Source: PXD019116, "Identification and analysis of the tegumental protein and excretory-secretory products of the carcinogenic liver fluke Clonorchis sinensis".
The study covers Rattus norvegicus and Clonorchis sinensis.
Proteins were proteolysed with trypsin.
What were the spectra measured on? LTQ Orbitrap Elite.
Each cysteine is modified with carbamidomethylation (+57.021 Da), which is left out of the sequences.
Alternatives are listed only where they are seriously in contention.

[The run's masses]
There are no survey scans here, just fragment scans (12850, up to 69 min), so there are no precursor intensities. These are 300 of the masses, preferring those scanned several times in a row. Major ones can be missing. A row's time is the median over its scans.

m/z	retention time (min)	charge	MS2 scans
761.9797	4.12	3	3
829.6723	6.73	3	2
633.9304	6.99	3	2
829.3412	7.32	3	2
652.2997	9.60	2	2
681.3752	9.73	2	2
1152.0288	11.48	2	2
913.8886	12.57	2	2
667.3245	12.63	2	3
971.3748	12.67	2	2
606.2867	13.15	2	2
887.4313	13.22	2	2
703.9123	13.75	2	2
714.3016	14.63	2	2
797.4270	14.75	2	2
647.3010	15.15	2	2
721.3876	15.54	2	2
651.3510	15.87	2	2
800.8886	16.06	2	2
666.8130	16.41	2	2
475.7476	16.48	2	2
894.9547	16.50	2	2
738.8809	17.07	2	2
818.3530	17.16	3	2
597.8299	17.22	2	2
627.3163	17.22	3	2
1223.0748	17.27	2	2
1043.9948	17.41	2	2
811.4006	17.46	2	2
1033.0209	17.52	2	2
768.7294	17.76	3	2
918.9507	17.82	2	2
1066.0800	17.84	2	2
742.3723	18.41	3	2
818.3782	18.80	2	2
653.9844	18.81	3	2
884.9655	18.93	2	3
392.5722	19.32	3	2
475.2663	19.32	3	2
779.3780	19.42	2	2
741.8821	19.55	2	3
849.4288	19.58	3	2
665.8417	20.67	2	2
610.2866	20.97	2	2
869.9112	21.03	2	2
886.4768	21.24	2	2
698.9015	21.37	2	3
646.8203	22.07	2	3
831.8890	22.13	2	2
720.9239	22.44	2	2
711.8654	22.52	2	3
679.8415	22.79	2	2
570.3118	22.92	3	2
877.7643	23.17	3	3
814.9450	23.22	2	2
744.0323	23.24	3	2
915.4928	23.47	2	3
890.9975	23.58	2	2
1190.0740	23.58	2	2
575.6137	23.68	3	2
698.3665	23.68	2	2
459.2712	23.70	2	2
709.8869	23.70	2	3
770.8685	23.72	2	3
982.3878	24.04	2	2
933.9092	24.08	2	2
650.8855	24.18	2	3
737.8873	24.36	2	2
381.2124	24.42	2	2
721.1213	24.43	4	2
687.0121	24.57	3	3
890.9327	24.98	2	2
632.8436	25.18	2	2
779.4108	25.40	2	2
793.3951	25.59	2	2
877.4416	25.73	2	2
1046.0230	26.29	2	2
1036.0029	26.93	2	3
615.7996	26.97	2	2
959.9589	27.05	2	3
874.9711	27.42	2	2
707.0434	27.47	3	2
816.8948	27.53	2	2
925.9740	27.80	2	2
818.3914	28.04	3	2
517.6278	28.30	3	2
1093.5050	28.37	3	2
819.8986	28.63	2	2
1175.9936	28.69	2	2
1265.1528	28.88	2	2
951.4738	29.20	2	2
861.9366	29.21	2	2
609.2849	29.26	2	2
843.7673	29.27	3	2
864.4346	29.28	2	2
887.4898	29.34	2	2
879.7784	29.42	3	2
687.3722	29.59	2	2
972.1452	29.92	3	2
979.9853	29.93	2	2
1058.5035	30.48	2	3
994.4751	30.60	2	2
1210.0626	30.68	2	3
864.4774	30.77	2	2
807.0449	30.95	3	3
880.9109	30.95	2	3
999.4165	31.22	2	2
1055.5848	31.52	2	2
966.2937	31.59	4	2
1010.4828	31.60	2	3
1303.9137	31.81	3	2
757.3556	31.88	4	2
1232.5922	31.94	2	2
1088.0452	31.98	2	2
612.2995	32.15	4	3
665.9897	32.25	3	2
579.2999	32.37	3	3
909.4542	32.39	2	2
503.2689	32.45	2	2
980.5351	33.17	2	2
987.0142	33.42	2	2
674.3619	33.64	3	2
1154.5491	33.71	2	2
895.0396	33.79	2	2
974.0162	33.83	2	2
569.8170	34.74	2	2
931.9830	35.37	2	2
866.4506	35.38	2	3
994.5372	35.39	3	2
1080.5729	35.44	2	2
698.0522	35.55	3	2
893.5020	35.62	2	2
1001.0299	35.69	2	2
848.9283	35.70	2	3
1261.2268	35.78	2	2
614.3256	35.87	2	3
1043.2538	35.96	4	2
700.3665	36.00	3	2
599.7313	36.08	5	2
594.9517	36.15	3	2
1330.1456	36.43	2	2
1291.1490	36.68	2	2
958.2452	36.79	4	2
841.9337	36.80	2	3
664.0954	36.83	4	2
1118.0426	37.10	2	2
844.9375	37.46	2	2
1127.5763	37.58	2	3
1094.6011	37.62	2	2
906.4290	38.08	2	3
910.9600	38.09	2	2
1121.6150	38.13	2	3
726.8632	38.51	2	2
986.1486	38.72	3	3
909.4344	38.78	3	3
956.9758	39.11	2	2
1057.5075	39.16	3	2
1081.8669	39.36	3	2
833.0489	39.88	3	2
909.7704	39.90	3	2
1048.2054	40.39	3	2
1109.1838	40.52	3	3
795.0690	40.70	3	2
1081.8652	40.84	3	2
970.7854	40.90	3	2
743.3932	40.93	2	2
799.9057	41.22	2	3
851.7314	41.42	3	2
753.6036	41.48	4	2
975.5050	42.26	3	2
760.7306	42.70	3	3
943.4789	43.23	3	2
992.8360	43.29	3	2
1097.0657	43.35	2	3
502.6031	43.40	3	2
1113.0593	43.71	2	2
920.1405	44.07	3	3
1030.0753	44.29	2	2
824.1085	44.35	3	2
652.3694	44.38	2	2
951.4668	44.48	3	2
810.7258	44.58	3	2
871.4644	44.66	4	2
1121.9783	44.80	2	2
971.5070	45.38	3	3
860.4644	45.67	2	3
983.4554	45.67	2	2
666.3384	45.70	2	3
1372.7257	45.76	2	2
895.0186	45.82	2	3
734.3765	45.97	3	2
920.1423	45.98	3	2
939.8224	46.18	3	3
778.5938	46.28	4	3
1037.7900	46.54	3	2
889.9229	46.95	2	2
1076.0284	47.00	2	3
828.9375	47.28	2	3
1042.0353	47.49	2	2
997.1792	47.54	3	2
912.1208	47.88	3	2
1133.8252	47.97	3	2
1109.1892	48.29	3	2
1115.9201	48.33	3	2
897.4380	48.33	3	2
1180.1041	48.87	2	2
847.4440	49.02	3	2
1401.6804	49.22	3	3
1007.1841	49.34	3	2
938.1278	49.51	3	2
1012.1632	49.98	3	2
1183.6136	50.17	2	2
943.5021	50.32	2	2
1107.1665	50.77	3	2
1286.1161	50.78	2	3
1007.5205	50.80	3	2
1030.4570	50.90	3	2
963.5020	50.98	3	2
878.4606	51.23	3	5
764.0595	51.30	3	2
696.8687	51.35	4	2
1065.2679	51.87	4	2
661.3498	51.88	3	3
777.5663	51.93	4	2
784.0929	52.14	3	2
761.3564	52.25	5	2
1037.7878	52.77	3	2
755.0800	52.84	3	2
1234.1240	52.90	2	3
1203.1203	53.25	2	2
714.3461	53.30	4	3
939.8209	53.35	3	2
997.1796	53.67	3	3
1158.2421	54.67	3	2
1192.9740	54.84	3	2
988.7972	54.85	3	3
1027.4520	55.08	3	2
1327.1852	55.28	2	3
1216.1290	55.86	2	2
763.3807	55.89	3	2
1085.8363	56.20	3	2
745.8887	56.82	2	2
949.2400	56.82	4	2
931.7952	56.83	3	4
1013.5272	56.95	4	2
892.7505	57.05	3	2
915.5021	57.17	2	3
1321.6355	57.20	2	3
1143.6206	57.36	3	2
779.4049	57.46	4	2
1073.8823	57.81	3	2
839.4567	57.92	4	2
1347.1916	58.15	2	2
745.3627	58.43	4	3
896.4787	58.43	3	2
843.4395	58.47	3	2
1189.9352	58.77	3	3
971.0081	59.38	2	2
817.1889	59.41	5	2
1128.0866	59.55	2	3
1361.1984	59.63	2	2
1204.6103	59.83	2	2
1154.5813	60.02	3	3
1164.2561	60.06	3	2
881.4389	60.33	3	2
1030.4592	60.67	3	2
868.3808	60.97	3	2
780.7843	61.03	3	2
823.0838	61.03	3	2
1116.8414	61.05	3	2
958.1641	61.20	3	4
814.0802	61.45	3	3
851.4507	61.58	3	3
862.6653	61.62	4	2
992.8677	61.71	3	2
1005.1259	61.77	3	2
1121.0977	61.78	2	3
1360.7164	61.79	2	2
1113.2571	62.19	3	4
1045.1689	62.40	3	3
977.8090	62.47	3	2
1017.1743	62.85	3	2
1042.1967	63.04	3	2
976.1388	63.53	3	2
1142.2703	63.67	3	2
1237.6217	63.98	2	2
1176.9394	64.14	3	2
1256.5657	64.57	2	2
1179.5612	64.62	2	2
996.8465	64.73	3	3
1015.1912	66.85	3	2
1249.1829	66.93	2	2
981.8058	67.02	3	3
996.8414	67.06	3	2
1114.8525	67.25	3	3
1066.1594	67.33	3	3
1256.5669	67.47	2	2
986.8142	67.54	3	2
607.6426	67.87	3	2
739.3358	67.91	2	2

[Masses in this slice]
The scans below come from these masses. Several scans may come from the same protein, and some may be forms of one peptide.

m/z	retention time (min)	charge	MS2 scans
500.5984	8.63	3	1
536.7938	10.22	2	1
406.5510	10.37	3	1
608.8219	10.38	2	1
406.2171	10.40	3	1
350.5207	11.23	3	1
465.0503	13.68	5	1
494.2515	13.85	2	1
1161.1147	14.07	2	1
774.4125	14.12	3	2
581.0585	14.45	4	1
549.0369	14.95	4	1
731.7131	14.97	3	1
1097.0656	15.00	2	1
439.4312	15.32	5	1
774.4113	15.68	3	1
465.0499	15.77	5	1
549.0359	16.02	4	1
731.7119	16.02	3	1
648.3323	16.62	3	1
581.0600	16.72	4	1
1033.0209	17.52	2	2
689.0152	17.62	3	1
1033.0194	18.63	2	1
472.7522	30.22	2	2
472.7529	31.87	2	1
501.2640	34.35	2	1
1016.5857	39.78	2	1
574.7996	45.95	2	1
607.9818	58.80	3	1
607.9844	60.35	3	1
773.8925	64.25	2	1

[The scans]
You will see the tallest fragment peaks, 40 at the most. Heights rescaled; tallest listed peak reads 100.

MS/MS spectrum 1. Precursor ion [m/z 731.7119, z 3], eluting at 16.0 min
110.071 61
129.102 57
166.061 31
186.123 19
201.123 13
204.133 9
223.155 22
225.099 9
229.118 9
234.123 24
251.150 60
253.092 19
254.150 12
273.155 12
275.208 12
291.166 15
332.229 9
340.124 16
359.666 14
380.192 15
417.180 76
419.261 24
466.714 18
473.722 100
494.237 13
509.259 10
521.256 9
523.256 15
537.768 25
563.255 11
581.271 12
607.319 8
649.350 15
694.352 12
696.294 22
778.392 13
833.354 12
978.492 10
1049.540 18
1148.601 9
Proposed peptide: LHENLSHDVVATVETESGKK [secure, 99%]
Peak identities: 110.071 imm H; 129.102 y1-H2O; 186.123 int. GK; 201.123 int. LS; 223.155 a2; 225.099 int. SH; 229.118 int. VE; 251.150 b2; 253.092 int. HD; 273.155 int. SGK; 275.208 y2; 332.229 y3; 340.124 int. SHD; 380.192 b3; 419.261 y4; 473.722 b8^2+; 494.237 b4; 523.256 b9^2+; 607.319 b5; 649.350 y6; 694.352 b6; 778.392 y7; 1049.540 y10

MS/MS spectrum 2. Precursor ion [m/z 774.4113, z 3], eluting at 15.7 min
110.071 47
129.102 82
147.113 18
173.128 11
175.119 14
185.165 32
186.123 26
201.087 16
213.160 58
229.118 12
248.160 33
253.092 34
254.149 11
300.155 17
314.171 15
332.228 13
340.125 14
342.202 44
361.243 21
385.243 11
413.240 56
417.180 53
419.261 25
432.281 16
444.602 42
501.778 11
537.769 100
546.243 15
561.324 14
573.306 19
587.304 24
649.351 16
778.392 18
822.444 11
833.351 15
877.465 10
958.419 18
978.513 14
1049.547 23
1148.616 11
Against scan 1, this peptide measures about 128.10 Da heavier. Shared peaks include that scan's y3, y4, y6, y7 and y10. Shifted by that mass, divided by the ion's charge: scan 1's b6 to 822.444 (b7 here), b8^2+ to 537.769 (b9^2+ here), b9^2+ to 587.304 (b10^2+ here).
Proposed peptide: KLHENLSHDVVATVETESGKK [secure, 99%]
Peak identities: 110.071 imm H; 129.102 y1-H2O; 147.113 y1; 314.171 int. DVV; 332.228 y3; 340.125 int. SHD; 419.261 y4; 537.769 b9^2+; 587.304 b10^2+; 649.351 y6; 778.392 y7; 822.444 b7; 877.465 y8; 978.513 y9; 1049.547 y10; 1148.616 y11

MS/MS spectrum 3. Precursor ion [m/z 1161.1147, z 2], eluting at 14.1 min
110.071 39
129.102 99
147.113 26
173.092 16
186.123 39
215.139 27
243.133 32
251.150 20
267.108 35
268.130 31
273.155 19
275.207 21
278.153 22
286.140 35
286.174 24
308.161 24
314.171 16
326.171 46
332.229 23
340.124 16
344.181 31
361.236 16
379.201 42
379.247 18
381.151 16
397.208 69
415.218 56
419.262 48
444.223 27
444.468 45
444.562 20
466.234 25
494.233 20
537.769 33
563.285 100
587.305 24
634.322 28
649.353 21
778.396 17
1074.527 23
The same neutral mass as scan 2, at another charge, but 2 min earlier. Recurring here: scan 2's b10^2+, y1, y3, y4, y6 and y7.
Proposed peptide: KLHENLSHDVVATVETESGKK [probable, 90%]
Peak identities: 110.071 imm H; 129.102 y1-H2O; 147.113 y1; 273.155 int. SGK; 275.207 y2; 314.171 int. DVV; 332.229 y3; 340.124 int. SHD; 361.236 b3-H2O; 379.247 b3; 381.151 int. HEN; 419.262 y4; 494.233 int. LHEN; 587.305 b10^2+; 649.353 y6; 778.396 y7; 1074.527 b9

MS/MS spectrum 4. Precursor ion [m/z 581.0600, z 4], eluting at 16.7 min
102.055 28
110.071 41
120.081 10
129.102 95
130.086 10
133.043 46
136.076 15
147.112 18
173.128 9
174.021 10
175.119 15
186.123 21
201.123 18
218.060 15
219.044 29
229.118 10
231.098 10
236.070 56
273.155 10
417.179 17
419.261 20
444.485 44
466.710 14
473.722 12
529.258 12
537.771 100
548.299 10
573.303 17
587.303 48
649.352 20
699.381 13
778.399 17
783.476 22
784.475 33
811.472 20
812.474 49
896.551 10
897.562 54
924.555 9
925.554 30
Same neutral mass as scan 2, in a different charge state. Shared peaks include scan 2's b9^2+, b10^2+, y1, y4, y6 and y7.
Proposed peptide: KLHENLSHDVVATVETESGKK [probable, 90%]
Peak identities: 102.055 imm E; 110.071 imm H; 129.102 y1-H2O; 130.086 y1-NH3; 147.112 y1; 273.155 int. SGK; 419.261 y4; 529.258 b9-NH3^2+; 537.771 b9^2+; 548.299 y5; 587.303 b10^2+; 649.352 y6; 778.399 y7

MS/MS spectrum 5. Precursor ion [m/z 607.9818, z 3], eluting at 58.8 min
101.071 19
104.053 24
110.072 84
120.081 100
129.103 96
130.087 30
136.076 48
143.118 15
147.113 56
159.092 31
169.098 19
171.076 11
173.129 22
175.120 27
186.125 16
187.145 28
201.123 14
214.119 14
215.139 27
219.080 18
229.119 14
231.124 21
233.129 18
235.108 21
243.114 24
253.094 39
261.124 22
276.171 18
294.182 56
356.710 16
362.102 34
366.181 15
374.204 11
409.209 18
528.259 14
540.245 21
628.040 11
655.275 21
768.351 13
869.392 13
Proposed peptide: FKHDLVNVTLDMDFK [secure, 99%]
Peak identities: 104.053 imm M; 110.072 imm H; 120.081 imm F; 129.103 y1-H2O; 130.087 y1-NH3; 147.113 y1; 173.129 int. VT-CO; 186.125 int. VN-CO; 187.145 int. TL-CO; 201.123 int. VT; 214.119 int. VN; 215.139 int. TL; 229.119 int. DL; 253.094 int. HD; 276.171 b2; 294.182 y2; 362.102 int. DMD; 409.209 y3; 528.259 b4; 540.245 y4; 655.275 y5; 768.351 y6

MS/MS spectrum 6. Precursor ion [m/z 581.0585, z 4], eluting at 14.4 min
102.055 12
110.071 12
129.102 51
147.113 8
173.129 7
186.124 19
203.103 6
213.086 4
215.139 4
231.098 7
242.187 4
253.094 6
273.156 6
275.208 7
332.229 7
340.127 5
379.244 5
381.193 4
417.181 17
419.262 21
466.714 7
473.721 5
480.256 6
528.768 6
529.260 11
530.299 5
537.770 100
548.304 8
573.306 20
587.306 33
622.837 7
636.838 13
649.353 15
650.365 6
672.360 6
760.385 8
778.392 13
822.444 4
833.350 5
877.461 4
Same precursor as scan 4, but 2 min earlier. Recurring here: scan 4's b9^2+, b10^2+, y1, y4, y5, y6 and y7.
Proposed peptide: KLHENLSHDVVATVETESGKK [secure, 99%]
Peak identities: 102.055 imm E; 110.071 imm H; 129.102 y1-H2O; 147.113 y1; 186.124 int. GK; 203.103 int. ET-CO; 213.086 int. ET-H2O; 231.098 int. ET; 242.187 b2; 253.094 int. HD; 273.156 int. SGK; 275.208 y2; 332.229 y3; 340.127 int. SHD; 379.244 b3; 381.193 y7-NH3^2+; 419.262 y4; 480.256 b8^2+; 528.768 b9-H2O^2+; 529.260 b9-NH3^2+; 530.299 y5-H2O; 537.770 b9^2+; 548.304 y5; 587.306 b10^2+; 636.838 b11^2+; 649.353 y6; 672.360 b12^2+; 760.385 y7-H2O; 778.392 y7; 822.444 b7; 877.461 y8

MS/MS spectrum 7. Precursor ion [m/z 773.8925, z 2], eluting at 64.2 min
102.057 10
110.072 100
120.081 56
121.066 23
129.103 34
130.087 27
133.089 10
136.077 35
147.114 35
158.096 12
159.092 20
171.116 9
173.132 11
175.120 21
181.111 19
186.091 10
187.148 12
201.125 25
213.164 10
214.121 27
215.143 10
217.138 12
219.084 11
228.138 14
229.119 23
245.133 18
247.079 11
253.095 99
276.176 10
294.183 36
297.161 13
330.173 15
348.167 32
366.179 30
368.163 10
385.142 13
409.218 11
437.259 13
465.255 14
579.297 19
Proposed peptide: HDLVNVTLDMDFK [probable, 90%]
Peak identities: 110.072 imm H; 120.081 imm F; 129.103 y1-H2O; 130.087 y1-NH3; 147.114 y1; 201.125 int. VT; 214.121 int. VN; 229.119 int. DL; 253.095 b2; 294.183 y2; 348.167 b3-H2O; 366.179 b3; 579.297 b5

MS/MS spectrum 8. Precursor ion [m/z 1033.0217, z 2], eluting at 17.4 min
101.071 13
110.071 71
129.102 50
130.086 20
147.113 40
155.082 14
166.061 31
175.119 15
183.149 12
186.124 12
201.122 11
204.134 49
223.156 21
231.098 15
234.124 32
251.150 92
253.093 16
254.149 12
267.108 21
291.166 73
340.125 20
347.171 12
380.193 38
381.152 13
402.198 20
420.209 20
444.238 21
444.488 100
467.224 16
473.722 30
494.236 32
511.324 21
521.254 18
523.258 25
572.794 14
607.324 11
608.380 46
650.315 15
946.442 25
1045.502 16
Relative to scan 1, this peptide measures about 128.09 Da lighter. Shared peaks include scan 1's b2, b3, b4, b5 and b9^2+. Shifted by that mass: that scan's y6 to 521.254 (y5 here).
Proposed peptide: LHENLSHDVVATVETESGK [secure, 99%]
Peak identities: 110.071 imm H; 129.102 y1-H2O; 130.086 y1-NH3; 147.113 y1; 186.124 y2-H2O; 201.122 int. LS; 204.134 y2; 223.156 a2; 231.098 int. ET; 251.150 b2; 253.093 int. HD; 267.108 int. HE; 291.166 y3; 340.125 int. SHD; 380.193 b3; 381.152 int. HEN; 402.198 y4-H2O; 420.209 y4; 494.236 b4; 521.254 y5; 523.258 b9^2+; 572.794 b10^2+; 607.324 b5; 650.315 b12-NH3^2+; 946.442 b8; 1045.502 b9

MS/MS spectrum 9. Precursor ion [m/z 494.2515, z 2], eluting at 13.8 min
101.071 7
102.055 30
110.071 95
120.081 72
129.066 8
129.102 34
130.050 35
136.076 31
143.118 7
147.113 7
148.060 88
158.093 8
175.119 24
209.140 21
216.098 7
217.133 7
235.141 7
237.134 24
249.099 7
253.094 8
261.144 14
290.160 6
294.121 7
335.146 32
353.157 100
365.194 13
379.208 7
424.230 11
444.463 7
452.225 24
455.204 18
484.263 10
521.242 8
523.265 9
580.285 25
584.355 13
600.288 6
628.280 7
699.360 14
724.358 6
Proposed peptide: SQHVAGFLE [secure, 99%]
Peak identities: 101.071 imm Q; 102.055 imm E; 110.071 imm H; 120.081 imm F; 129.066 int. AG; 130.050 y1-H2O; 148.060 y1; 209.140 int. HV-CO; 216.098 b2; 237.134 int. HV; 261.144 y2; 335.146 b3-H2O; 353.157 b3; 365.194 int. QHV; 424.230 a4; 452.225 b4; 523.265 b5; 580.285 b6

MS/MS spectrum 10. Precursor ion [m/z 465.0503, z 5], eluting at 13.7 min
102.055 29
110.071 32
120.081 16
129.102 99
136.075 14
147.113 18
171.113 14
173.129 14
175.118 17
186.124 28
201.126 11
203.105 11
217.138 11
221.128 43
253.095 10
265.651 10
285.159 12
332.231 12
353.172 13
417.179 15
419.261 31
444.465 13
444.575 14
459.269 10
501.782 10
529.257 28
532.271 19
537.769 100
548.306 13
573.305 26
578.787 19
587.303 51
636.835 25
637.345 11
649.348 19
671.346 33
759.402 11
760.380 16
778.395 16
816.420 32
The same neutral mass as scan 3, at another charge and at about the same time. Recurring here: that scan's b10^2+, y1, y3, y4, y6 and y7.
Proposed peptide: KLHENLSHDVVATVETESGKK [probable, 90%]
Peak identities: 102.055 imm E; 110.071 imm H; 129.102 y1-H2O; 147.113 y1; 171.113 int. VA; 186.124 int. GK; 201.126 y4-H2O^2+; 253.095 int. HD; 265.651 y5-H2O^2+; 332.231 y3; 419.261 y4; 529.257 b9-NH3^2+; 537.769 b9^2+; 548.306 y5; 578.787 b10-NH3^2+; 587.303 b10^2+; 636.835 b11^2+; 649.348 y6; 760.380 y7-H2O; 778.395 y7

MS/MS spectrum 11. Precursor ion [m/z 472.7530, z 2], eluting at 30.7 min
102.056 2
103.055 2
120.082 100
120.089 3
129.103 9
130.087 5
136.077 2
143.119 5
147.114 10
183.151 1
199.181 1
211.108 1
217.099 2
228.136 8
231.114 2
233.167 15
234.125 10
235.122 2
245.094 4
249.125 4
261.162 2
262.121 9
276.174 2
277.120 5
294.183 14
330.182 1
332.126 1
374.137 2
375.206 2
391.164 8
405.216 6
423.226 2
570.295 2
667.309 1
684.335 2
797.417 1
Proposed peptide: FLNFEFK [secure, 99%]
Peak identities: 102.056 imm E; 120.082 imm F; 129.103 y1-H2O; 130.087 y1-NH3; 147.114 y1; 228.136 int. LN; 233.167 a2; 234.125 int. NF-CO; 249.125 int. FE-CO; 261.162 b2; 262.121 int. NF; 276.174 y2-H2O; 277.120 int. FE; 294.183 y2; 375.206 b3; 391.164 int. NFE; 405.216 y3-H2O; 423.226 y3; 570.295 y4; 667.309 y5-NH3; 684.335 y5; 797.417 y6

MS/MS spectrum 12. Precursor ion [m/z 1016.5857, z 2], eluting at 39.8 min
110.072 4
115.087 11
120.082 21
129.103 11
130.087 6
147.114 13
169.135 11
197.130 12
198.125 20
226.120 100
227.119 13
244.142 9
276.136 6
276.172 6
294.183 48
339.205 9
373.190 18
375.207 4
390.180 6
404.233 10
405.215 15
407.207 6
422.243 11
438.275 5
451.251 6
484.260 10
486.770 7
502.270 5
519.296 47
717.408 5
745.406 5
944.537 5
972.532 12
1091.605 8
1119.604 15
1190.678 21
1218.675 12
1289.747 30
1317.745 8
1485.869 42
Proposed peptide: SRYPQIVGAFVVPVPQFK [secure, 99%]
Peak identities: 120.082 imm F; 129.103 y1-H2O; 130.087 y1-NH3; 147.114 y1; 227.119 b2-NH3; 244.142 b2; 276.136 int. GAF; 276.172 y2-H2O; 294.183 y2; 339.205 int. PQI; 373.190 int. PQF; 375.207 int. VGAF; 390.180 b3-NH3; 404.233 y3-H2O; 405.215 y3-NH3; 407.207 b3; 422.243 y3; 438.275 int. PQIV; 486.770 b9^2+; 502.270 y4-NH3; 519.296 y4; 717.408 a6; 745.406 b6; 944.537 a9; 972.532 b9; 1091.605 a10; 1119.604 b10; 1190.678 a11; 1218.675 b11; 1289.747 a12; 1317.745 b12

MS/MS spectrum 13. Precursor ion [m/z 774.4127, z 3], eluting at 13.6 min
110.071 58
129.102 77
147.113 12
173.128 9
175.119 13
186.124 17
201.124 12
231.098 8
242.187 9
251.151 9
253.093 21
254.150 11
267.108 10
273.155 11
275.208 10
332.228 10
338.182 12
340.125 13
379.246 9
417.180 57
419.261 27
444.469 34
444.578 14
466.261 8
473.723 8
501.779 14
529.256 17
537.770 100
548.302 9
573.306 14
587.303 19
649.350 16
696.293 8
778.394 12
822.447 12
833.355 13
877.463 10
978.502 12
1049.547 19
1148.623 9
The same neutral mass as scan 10, at another charge and at about the same time. The peaks in common include scan 10's b9^2+, b10^2+, y1, y3, y4, y5, y6 and y7.
Proposed peptide: KLHENLSHDVVATVETESGKK [secure, 99%]
Peak identities: 110.071 imm H; 129.102 y1-H2O; 147.113 y1; 173.128 int. LS-CO; 186.124 int. GK; 201.124 int. LS; 231.098 int. ET; 242.187 b2; 251.151 int. LH; 253.093 int. HD; 267.108 int. HE; 273.155 int. SGK; 275.208 y2; 332.228 y3; 338.182 int. LSH; 340.125 int. SHD; 379.246 b3; 419.261 y4; 529.256 b9-NH3^2+; 537.770 b9^2+; 548.302 y5; 587.303 b10^2+; 649.350 y6; 778.394 y7; 822.447 b7; 877.463 y8; 978.502 y9; 1049.547 y10; 1148.623 y11

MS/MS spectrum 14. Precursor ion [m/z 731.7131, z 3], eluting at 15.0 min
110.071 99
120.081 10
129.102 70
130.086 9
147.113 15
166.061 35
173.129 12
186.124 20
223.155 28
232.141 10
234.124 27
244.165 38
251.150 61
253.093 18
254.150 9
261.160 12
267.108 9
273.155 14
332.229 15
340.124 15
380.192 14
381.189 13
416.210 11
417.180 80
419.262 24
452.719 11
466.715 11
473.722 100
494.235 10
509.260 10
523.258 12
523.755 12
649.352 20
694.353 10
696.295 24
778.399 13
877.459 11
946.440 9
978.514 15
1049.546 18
The same precursor as scan 1. The peaks in common include that scan's b6, b8^2+, b9^2+, y3, y4, y6, y7 and y10.
Proposed peptide: LHENLSHDVVATVETESGKK [secure, 99%]
Peak identities: 110.071 imm H; 129.102 y1-H2O; 130.086 y1-NH3; 147.113 y1; 186.124 int. GK; 223.155 a2; 251.150 b2; 253.093 int. HD; 267.108 int. HE; 273.155 int. SGK; 332.229 y3; 340.124 int. SHD; 380.192 b3; 381.189 y7-NH3^2+; 416.210 b7^2+; 419.262 y4; 473.722 b8^2+; 494.235 b4; 523.258 b9^2+; 523.755 b9^2+ M+1; 649.352 y6; 694.353 b6; 778.399 y7; 877.459 y8; 946.440 b8; 978.514 y9; 1049.546 y10

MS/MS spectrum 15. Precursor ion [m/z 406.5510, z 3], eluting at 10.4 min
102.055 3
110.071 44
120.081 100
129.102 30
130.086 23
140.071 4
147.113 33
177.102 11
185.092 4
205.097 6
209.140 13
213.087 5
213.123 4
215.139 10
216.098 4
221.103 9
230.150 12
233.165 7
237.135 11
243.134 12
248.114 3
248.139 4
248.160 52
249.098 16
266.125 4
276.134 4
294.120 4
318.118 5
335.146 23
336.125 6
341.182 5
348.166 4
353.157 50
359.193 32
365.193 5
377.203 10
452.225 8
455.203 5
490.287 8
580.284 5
Proposed peptide: SQHVAGFLETK with an M+1 precursor [secure, 99%]
Peak identities: 102.055 imm E; 110.071 imm H; 120.081 imm F; 129.102 y1-H2O; 130.086 y1-NH3; 147.113 y1; 177.102 int. GF-CO; 205.097 int. GF; 215.139 int. LE-CO; 216.098 b2; 230.150 y2-H2O; 237.135 y4-NH3^2+; 243.134 int. LE; 248.160 y2; 266.125 int. QH; 276.134 int. AGF; 335.146 b3-H2O; 353.157 b3; 359.193 y3-H2O; 365.193 int. QHV; 377.203 y3; 452.225 b4; 490.287 y4; 580.284 b6

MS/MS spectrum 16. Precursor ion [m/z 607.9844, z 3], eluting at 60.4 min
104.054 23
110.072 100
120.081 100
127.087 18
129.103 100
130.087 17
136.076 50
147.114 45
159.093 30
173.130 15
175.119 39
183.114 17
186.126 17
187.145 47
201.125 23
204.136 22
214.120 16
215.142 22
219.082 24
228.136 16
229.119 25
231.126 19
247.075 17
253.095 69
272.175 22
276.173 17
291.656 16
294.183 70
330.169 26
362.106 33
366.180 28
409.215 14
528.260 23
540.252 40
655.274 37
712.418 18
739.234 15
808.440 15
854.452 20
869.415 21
The same precursor as scan 5, but 2 min later. The peaks in common include scan 5's b2, b4, y1, y2, y3, y4 and y5.
Proposed peptide: FKHDLVNVTLDMDFK [secure, 99%]
Peak identities: 104.054 imm M; 110.072 imm H; 120.081 imm F; 129.103 y1-H2O; 130.087 y1-NH3; 147.114 y1; 173.130 int. VT-CO; 183.114 int. VT-H2O; 186.126 int. VN-CO; 187.145 int. TL-CO; 201.125 int. VT; 214.120 int. VN; 215.142 int. TL; 219.082 int. DM-CO; 229.119 int. DL; 247.075 int. DM; 253.095 int. HD; 276.173 b2; 294.183 y2; 330.169 int. TLD; 362.106 int. DMD; 366.180 int. HDL; 409.215 y3; 528.260 b4; 540.252 y4; 655.274 y5; 854.452 b7; 869.415 y7

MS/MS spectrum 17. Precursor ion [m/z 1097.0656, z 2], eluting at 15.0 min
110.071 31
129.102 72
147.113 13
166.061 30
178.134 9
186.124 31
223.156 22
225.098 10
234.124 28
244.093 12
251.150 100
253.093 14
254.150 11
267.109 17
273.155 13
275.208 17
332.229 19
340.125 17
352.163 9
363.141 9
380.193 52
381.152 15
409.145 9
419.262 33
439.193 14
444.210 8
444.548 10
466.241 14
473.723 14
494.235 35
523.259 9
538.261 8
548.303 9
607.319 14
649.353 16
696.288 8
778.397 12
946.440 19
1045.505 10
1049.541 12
Same neutral mass as scan 14, at another charge and at about the same time. Shared peaks include scan 14's b4, b8, y1, y3, y4, y6, y7 and y10.
Proposed peptide: LHENLSHDVVATVETESGKK [secure, 99%]
Peak identities: 110.071 imm H; 129.102 y1-H2O; 147.113 y1; 186.124 int. GK; 223.156 a2; 225.098 int. SH; 244.093 int. EN; 251.150 b2; 253.093 int. HD; 267.109 int. HE; 273.155 int. SGK; 275.208 y2; 332.229 y3; 340.125 int. SHD; 352.163 int. HDV; 363.141 int. HEN-H2O; 380.193 b3; 381.152 int. HEN; 419.262 y4; 439.193 int. SHDV; 444.210 int. ENLS; 466.241 a4; 494.235 b4; 548.303 y5; 607.319 b5; 649.353 y6; 778.397 y7; 946.440 b8; 1045.505 b9; 1049.541 y10

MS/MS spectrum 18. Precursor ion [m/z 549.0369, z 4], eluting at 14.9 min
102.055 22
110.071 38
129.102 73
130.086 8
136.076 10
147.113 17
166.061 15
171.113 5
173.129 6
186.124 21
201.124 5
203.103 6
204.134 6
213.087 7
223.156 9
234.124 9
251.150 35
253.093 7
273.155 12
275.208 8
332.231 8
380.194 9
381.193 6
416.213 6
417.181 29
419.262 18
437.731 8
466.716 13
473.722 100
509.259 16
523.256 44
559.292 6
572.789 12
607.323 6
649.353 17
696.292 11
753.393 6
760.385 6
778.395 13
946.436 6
The same neutral mass as scan 14, at another charge and at about the same time. Recurring here: scan 14's b8, b8^2+, b9^2+, y1, y3, y4, y6 and y7.
Proposed peptide: LHENLSHDVVATVETESGKK [secure, 99%]
Peak identities: 102.055 imm E; 110.071 imm H; 129.102 y1-H2O; 130.086 y1-NH3; 147.113 y1; 171.113 int. VA; 173.129 int. LS-CO; 186.124 int. GK; 201.124 int. LS; 223.156 a2; 251.150 b2; 253.093 int. HD; 273.155 int. SGK; 275.208 y2; 332.231 y3; 380.194 b3; 381.193 y7-NH3^2+; 416.213 b7^2+; 419.262 y4; 473.722 b8^2+; 523.256 b9^2+; 572.789 b10^2+; 607.323 b5; 649.353 y6; 760.385 y7-H2O; 778.395 y7; 946.436 b8

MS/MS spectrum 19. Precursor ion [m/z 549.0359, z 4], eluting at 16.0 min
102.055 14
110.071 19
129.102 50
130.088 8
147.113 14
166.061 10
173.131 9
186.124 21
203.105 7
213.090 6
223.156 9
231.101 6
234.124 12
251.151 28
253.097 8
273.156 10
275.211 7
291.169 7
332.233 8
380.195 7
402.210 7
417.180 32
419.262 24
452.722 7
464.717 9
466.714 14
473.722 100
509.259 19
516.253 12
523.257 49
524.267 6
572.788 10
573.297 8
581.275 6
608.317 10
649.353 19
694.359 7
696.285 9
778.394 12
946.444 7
Same neutral mass as scan 1, in a different charge state and at about the same time. Shared peaks include scan 1's b6, b8^2+, b9^2+, y2, y3, y4, y6 and y7.
Proposed peptide: LHENLSHDVVATVETESGKK [secure, 99%]
Peak identities: 102.055 imm E; 110.071 imm H; 129.102 y1-H2O; 130.088 y1-NH3; 147.113 y1; 186.124 int. GK; 223.156 a2; 251.151 b2; 273.156 int. SGK; 275.211 y2; 332.233 y3; 380.195 b3; 419.262 y4; 464.717 b8-H2O^2+; 473.722 b8^2+; 523.257 b9^2+; 572.788 b10^2+; 608.317 b11^2+; 649.353 y6; 694.359 b6; 778.394 y7; 946.444 b8

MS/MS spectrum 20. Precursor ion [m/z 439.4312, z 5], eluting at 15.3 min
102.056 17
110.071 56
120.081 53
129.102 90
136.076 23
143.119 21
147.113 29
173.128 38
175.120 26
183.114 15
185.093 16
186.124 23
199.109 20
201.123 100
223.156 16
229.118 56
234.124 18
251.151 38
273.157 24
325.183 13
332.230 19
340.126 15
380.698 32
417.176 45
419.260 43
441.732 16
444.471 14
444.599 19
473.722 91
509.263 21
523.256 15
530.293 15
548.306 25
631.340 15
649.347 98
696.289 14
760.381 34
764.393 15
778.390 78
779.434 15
Same neutral mass as scan 18, at another charge and at about the same time. Shared peaks include scan 18's b2, b8^2+, b9^2+, y1, y3, y4, y6 and y7.
Proposed peptide: LHENLSHDVVATVETESGKK [probable, 90%]
Peak identities: 102.056 imm E; 110.071 imm H; 129.102 y1-H2O; 147.113 y1; 173.128 int. LS-CO; 183.114 int. LS-H2O; 186.124 int. GK; 201.123 int. LS; 223.156 a2; 229.118 int. VE; 251.151 b2; 273.157 int. SGK; 325.183 y6^2+; 332.230 y3; 340.126 int. SHD; 380.698 y7-H2O^2+; 419.260 y4; 473.722 b8^2+; 523.256 b9^2+; 530.293 y5-H2O; 548.306 y5; 631.340 y6-H2O; 649.347 y6; 760.381 y7-H2O; 778.390 y7

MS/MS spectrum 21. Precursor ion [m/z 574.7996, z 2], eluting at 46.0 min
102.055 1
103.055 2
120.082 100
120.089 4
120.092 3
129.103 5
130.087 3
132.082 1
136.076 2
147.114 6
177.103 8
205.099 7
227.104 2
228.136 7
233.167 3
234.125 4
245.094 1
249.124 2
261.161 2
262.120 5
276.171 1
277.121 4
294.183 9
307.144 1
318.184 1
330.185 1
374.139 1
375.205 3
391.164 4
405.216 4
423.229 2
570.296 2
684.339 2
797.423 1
Compared with scan 11, this peptide measures about 204.09 Da heavier. The peaks in common include scan 11's y1, y2, y3, y4, y5 and y6.
Proposed peptide: FGFLNFEFK [secure, 99%]
Peak identities: 102.055 imm E; 120.082 imm F; 129.103 y1-H2O; 130.087 y1-NH3; 147.114 y1; 177.103 a2; 205.099 b2; 228.136 int. LN; 233.167 int. FL-CO; 234.125 int. NF-CO; 249.124 int. FE-CO; 261.161 int. FL; 262.120 int. NF; 276.171 y2-H2O; 277.121 int. FE; 294.183 y2; 318.184 int. GFL; 375.205 int. FLN; 391.164 int. NFE; 405.216 y3-H2O; 423.229 y3; 570.296 y4; 684.339 y5; 797.423 y6

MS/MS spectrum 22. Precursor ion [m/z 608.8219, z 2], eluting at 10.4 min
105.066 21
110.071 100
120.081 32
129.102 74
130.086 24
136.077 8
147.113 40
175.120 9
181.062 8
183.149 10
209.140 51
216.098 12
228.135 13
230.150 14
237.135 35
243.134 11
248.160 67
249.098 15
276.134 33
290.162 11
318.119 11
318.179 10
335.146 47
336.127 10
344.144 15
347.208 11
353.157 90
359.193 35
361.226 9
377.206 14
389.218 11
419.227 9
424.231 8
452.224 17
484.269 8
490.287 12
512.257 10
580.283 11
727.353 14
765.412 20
Compared with scan 9, the neutral mass is about 229.14 Da heavier. The peaks in common include that scan's b2, b3, b4 and b6. Moved by the same mass: that scan's y1 to 377.206 (y3 here), y2 to 490.287 (y4 here).
Proposed peptide: SQHVAGFLETK [secure, 99%]
Peak identities: 110.071 imm H; 120.081 imm F; 129.102 y1-H2O; 130.086 y1-NH3; 147.113 y1; 209.140 int. HV-CO; 216.098 b2; 228.135 int. VAG; 230.150 y2-H2O; 237.135 int. HV; 243.134 int. LE; 248.160 y2; 276.134 int. AGF; 318.179 int. GFL; 335.146 b3-H2O; 336.127 b3-NH3; 353.157 b3; 359.193 y3-H2O; 377.206 y3; 389.218 int. AGFL; 424.231 y8-NH3^2+; 452.224 b4; 490.287 y4; 580.283 b6; 727.353 b7; 765.412 y7

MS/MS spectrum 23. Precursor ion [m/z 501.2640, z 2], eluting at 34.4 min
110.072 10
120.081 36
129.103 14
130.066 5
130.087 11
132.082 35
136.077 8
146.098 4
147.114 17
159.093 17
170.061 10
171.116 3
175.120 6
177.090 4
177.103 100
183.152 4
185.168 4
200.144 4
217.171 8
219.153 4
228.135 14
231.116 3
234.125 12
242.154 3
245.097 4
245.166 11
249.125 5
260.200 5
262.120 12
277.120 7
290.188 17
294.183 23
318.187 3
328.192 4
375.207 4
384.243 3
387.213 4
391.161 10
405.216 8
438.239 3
Proposed peptide: no confident match

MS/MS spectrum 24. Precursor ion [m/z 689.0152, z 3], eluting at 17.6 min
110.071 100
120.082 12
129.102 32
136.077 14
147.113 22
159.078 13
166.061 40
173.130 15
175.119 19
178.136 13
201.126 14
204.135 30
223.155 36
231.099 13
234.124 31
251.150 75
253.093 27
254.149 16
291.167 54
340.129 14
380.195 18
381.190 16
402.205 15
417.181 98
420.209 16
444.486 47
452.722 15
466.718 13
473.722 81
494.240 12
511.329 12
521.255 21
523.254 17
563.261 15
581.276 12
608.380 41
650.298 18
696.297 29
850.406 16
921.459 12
Same neutral mass as scan 8, in a different charge state and at about the same time. The peaks in common include that scan's b3, b4, b9^2+, y1, y2, y3, y4 and y5.
Proposed peptide: LHENLSHDVVATVETESGK [secure, 99%]
Peak identities: 110.071 imm H; 129.102 y1-H2O; 147.113 y1; 204.135 y2; 223.155 a2; 231.099 int. ET; 251.150 b2; 253.093 int. HD; 291.167 y3; 380.195 b3; 420.209 y4; 452.722 y9-NH3^2+; 473.722 b8^2+; 494.240 b4; 521.255 y5; 523.254 b9^2+; 650.298 y6; 850.406 y8; 921.459 y9

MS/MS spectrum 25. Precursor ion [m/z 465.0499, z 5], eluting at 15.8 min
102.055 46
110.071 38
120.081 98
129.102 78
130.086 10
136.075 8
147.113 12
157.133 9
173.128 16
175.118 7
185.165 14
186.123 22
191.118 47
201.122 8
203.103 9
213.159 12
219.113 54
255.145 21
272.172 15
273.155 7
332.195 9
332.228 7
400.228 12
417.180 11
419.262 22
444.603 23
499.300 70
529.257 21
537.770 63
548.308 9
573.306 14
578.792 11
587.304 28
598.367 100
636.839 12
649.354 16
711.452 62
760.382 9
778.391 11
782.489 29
The same neutral mass as scan 2, in a different charge state and at about the same time. Recurring here: scan 2's b9^2+, b10^2+, y1, y3, y4, y6 and y7.
Proposed peptide: KLHENLSHDVVATVETESGKK [probable, 90%]
Peak identities: 102.055 imm E; 110.071 imm H; 129.102 y1-H2O; 130.086 y1-NH3; 147.113 y1; 255.145 int. SGK-H2O; 273.155 int. SGK; 332.228 y3; 419.262 y4; 529.257 b9-NH3^2+; 537.770 b9^2+; 548.308 y5; 578.792 b10-NH3^2+; 587.304 b10^2+; 636.839 b11^2+; 649.354 y6; 760.382 y7-H2O; 778.391 y7

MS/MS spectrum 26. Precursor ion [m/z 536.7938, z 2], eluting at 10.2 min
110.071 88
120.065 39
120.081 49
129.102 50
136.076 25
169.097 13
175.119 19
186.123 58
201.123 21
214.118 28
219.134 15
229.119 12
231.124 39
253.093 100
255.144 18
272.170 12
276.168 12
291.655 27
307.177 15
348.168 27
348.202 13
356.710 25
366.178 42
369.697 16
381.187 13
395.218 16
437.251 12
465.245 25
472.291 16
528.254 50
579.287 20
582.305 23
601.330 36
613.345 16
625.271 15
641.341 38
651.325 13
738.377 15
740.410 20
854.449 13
Relative to scan 16, the neutral mass is about 749.36 Da lighter. Shared peaks include scan 16's b2, b4 and b7.
Proposed peptide: FKHDLVNVT [secure, 99%]
Peak identities: 110.071 imm H; 120.065 y1; 120.081 imm F; 201.123 y2-H2O; 219.134 y2; 276.168 b2; 366.178 int. HDL; 381.187 int. KHD; 395.218 b3-H2O; 465.245 int. HDLV; 528.254 b4; 613.345 a5; 641.341 b5; 740.410 b6; 854.449 b7

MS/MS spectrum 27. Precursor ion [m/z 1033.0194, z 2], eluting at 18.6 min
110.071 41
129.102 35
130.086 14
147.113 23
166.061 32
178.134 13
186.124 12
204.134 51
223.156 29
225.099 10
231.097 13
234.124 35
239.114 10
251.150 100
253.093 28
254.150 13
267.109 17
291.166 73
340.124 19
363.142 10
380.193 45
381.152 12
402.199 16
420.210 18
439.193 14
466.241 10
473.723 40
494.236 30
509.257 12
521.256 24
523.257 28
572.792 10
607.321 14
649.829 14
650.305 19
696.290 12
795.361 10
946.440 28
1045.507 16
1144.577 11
Same neutral mass as scan 24, at another charge. The peaks in common include that scan's b4, b9^2+, y1, y2, y3, y4, y5 and y6.
Proposed peptide: LHENLSHDVVATVETESGK [secure, 99%]
Peak identities: 110.071 imm H; 129.102 y1-H2O; 130.086 y1-NH3; 147.113 y1; 186.124 y2-H2O; 204.134 y2; 223.156 a2; 225.099 int. SH; 231.097 int. ET; 239.114 int. HE-CO; 251.150 b2; 253.093 int. HD; 267.109 int. HE; 291.166 y3; 340.124 int. SHD; 363.142 int. HEN-H2O; 380.193 b3; 381.152 int. HEN; 402.199 y4-H2O; 420.210 y4; 439.193 int. SHDV; 466.241 a4; 494.236 b4; 521.256 y5; 523.257 b9^2+; 572.792 b10^2+; 607.321 b5; 649.829 b12-H2O^2+; 650.305 y6; 946.440 b8; 1045.507 b9; 1144.577 b10

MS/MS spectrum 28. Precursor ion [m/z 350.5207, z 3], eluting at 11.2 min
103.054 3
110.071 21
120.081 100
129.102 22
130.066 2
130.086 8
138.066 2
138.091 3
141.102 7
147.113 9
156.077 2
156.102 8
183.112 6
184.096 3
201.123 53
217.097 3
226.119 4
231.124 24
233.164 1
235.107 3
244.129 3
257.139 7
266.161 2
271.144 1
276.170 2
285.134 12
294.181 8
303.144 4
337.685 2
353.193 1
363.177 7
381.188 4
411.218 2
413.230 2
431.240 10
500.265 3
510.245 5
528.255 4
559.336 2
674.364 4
Proposed peptide: DLFDKHFK [secure, 99%]
Peak identities: 110.071 imm H; 120.081 imm F; 129.102 y1-H2O; 130.086 y1-NH3; 147.113 y1; 201.123 a2; 244.129 int. DK; 257.139 int. HF-CO; 266.161 int. KH; 276.170 y2-H2O; 285.134 int. HF; 294.181 y2; 337.685 y5^2+; 381.188 int. DKH; 411.218 y6^2+; 413.230 y3-H2O; 431.240 y3; 528.255 int. FDKH; 559.336 y4; 674.364 y5

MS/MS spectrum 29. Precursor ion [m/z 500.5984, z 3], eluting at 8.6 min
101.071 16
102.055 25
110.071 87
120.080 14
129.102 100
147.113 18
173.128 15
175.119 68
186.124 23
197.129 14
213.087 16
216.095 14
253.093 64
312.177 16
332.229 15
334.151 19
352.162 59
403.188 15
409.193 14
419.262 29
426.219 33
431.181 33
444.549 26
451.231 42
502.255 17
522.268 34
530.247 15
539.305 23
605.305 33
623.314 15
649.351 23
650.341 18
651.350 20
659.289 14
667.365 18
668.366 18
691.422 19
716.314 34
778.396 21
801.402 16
Compared with scan 1, this peptide measures about 693.34 Da lighter. Shared peaks include scan 1's y3, y4, y6 and y7.
Proposed peptide: HDVVATVETESGKK [secure, 99%]
Peak identities: 102.055 imm E; 110.071 imm H; 129.102 y1-H2O; 147.113 y1; 186.124 int. GK; 253.093 b2; 332.229 y3; 334.151 b3-H2O; 352.162 b3; 419.262 y4; 426.219 b8^2+; 451.231 b4; 522.268 b5; 605.305 b6-H2O; 623.314 b6; 649.351 y6; 778.396 y7

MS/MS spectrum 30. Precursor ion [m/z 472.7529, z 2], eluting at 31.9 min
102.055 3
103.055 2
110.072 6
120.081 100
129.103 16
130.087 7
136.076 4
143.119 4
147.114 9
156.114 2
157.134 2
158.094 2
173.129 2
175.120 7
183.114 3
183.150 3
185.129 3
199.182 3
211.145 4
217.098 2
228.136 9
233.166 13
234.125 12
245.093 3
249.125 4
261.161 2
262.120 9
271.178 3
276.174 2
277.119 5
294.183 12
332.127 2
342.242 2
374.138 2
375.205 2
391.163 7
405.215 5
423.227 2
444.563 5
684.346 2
The same precursor as scan 11. Shared peaks include that scan's b2, b3, y1, y2, y3 and y5.
Proposed peptide: FLNFEFK [probable, 95%]
Peak identities: 102.055 imm E; 120.081 imm F; 129.103 y1-H2O; 130.087 y1-NH3; 147.114 y1; 228.136 int. LN; 233.166 a2; 234.125 int. NF-CO; 249.125 int. FE-CO; 261.161 b2; 262.120 int. NF; 276.174 y2-H2O; 277.119 int. FE; 294.183 y2; 375.205 b3; 391.163 int. NFE; 405.215 y3-H2O; 423.227 y3; 684.346 y5

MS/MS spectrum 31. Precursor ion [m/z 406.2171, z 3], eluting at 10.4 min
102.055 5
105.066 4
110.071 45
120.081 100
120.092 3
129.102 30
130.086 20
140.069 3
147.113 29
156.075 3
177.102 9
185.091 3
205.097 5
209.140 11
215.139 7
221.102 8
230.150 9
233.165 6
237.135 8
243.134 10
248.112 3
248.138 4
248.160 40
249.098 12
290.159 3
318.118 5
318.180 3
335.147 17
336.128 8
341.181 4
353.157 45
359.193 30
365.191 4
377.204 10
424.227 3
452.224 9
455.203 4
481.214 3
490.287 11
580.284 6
The same neutral mass as scan 22, in a different charge state and at about the same time. The peaks in common include scan 22's b3, b4, b6, y1, y2, y3 and y4.
Proposed peptide: SQHVAGFLETK [secure, 99%]
Peak identities: 102.055 imm E; 110.071 imm H; 120.081 imm F; 129.102 y1-H2O; 130.086 y1-NH3; 147.113 y1; 177.102 int. GF-CO; 205.097 int. GF; 215.139 int. LE-CO; 230.150 y2-H2O; 237.135 y4-NH3^2+; 243.134 int. LE; 248.160 y2; 318.180 int. GFL; 335.147 b3-H2O; 336.128 b3-NH3; 353.157 b3; 359.193 y3-H2O; 365.191 int. QHV; 377.204 y3; 424.227 y8-NH3^2+; 452.224 b4; 490.287 y4; 580.284 b6

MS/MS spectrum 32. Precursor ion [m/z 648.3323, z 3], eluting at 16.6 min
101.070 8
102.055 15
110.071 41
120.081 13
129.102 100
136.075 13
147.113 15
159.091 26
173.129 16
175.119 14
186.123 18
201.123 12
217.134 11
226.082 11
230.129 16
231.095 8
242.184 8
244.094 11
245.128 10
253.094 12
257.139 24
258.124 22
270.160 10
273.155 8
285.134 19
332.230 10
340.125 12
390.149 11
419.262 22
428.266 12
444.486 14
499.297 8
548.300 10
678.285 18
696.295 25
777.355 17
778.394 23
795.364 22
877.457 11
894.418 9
Relative to scan 1, the neutral mass is about 250.14 Da lighter. Shared peaks include scan 1's y3, y4 and y7. Shifted by that mass: that scan's b4 to 244.094 (b2 here).
Proposed peptide: ENLSHDVVATVETESGKK [secure, 99%]
Peak identities: 102.055 a1; 110.071 imm H; 129.102 y1-H2O; 147.113 y1; 226.082 b2-H2O; 244.094 b2; 273.155 int. SGK; 332.230 y3; 340.125 int. SHD; 419.262 y4; 548.300 y5; 678.285 b6-H2O; 696.295 b6; 777.355 b7-H2O; 778.394 y7; 795.364 b7; 877.457 y8

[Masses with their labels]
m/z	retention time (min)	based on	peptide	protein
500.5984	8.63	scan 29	HDVVATVETESGKK	Voltage-dependent anion channel protein 2 (H2KPI5)
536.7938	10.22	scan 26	FKHDLVNVT	Voltage-dependent anion channel protein 2 (H2KPI5)
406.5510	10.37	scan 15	SQHVAGFLETK with an M+1 precursor	Voltage-dependent anion channel protein 2 (H2KPI5)
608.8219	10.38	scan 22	SQHVAGFLETK	Voltage-dependent anion channel protein 2 (H2KPI5)
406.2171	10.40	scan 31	SQHVAGFLETK	Voltage-dependent anion channel protein 2 (H2KPI5)
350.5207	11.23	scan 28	DLFDKHFK	Voltage-dependent anion channel protein 2 (H2KPI5)
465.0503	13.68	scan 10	KLHENLSHDVVATVETESGKK	Voltage-dependent anion channel protein 2 (H2KPI5)
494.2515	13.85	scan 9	SQHVAGFLE	Voltage-dependent anion channel protein 2 (H2KPI5)
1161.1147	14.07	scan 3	KLHENLSHDVVATVETESGKK	Voltage-dependent anion channel protein 2 (H2KPI5)
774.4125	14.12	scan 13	KLHENLSHDVVATVETESGKK	Voltage-dependent anion channel protein 2 (H2KPI5)
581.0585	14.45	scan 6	KLHENLSHDVVATVETESGKK	Voltage-dependent anion channel protein 2 (H2KPI5)
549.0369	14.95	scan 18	LHENLSHDVVATVETESGKK	Voltage-dependent anion channel protein 2 (H2KPI5)
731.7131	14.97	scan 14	LHENLSHDVVATVETESGKK	Voltage-dependent anion channel protein 2 (H2KPI5)
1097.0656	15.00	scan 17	LHENLSHDVVATVETESGKK	Voltage-dependent anion channel protein 2 (H2KPI5)
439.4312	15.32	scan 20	LHENLSHDVVATVETESGKK	Voltage-dependent anion channel protein 2 (H2KPI5)
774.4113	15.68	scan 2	KLHENLSHDVVATVETESGKK	Voltage-dependent anion channel protein 2 (H2KPI5)
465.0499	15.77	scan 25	KLHENLSHDVVATVETESGKK	Voltage-dependent anion channel protein 2 (H2KPI5)
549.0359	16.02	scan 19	LHENLSHDVVATVETESGKK	Voltage-dependent anion channel protein 2 (H2KPI5)
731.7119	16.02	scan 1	LHENLSHDVVATVETESGKK	Voltage-dependent anion channel protein 2 (H2KPI5)
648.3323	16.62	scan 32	ENLSHDVVATVETESGKK	Voltage-dependent anion channel protein 2 (H2KPI5)
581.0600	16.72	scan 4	KLHENLSHDVVATVETESGKK	Voltage-dependent anion channel protein 2 (H2KPI5)
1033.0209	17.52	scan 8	LHENLSHDVVATVETESGK	Voltage-dependent anion channel protein 2 (H2KPI5)
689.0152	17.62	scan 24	LHENLSHDVVATVETESGK	Voltage-dependent anion channel protein 2 (H2KPI5)
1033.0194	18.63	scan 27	LHENLSHDVVATVETESGK	Voltage-dependent anion channel protein 2 (H2KPI5)
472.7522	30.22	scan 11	FLNFEFK	Voltage-dependent anion channel protein 2 (H2KPI5)
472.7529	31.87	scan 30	FLNFEFK	Voltage-dependent anion channel protein 2 (H2KPI5)
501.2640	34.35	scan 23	unknown	-
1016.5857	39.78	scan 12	SRYPQIVGAFVVPVPQFK	Voltage-dependent anion channel protein 2 (H2KPI5)
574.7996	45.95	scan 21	FGFLNFEFK	Voltage-dependent anion channel protein 2 (H2KPI5)
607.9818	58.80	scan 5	FKHDLVNVTLDMDFK	Voltage-dependent anion channel protein 2 (H2KPI5)
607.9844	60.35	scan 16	FKHDLVNVTLDMDFK	Voltage-dependent anion channel protein 2 (H2KPI5)
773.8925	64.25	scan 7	HDLVNVTLDMDFK	Voltage-dependent anion channel protein 2 (H2KPI5)

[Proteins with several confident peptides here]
- Scans 1, 2, 3, 4, 5, 6, 7, 8, 9, 10, 11, 12, 13, 14, 15, 16, 17, 18, 19, 20, 21, 22, 24, 25, 26, 27, 28, 29, 30, 31 and 32: 14 peptides of Voltage-dependent anion channel protein 2 (CLF_102045, H2KPI5). These scans cover residues 14-30, 49-59, 87-107 and 115-147 of its 303 residues.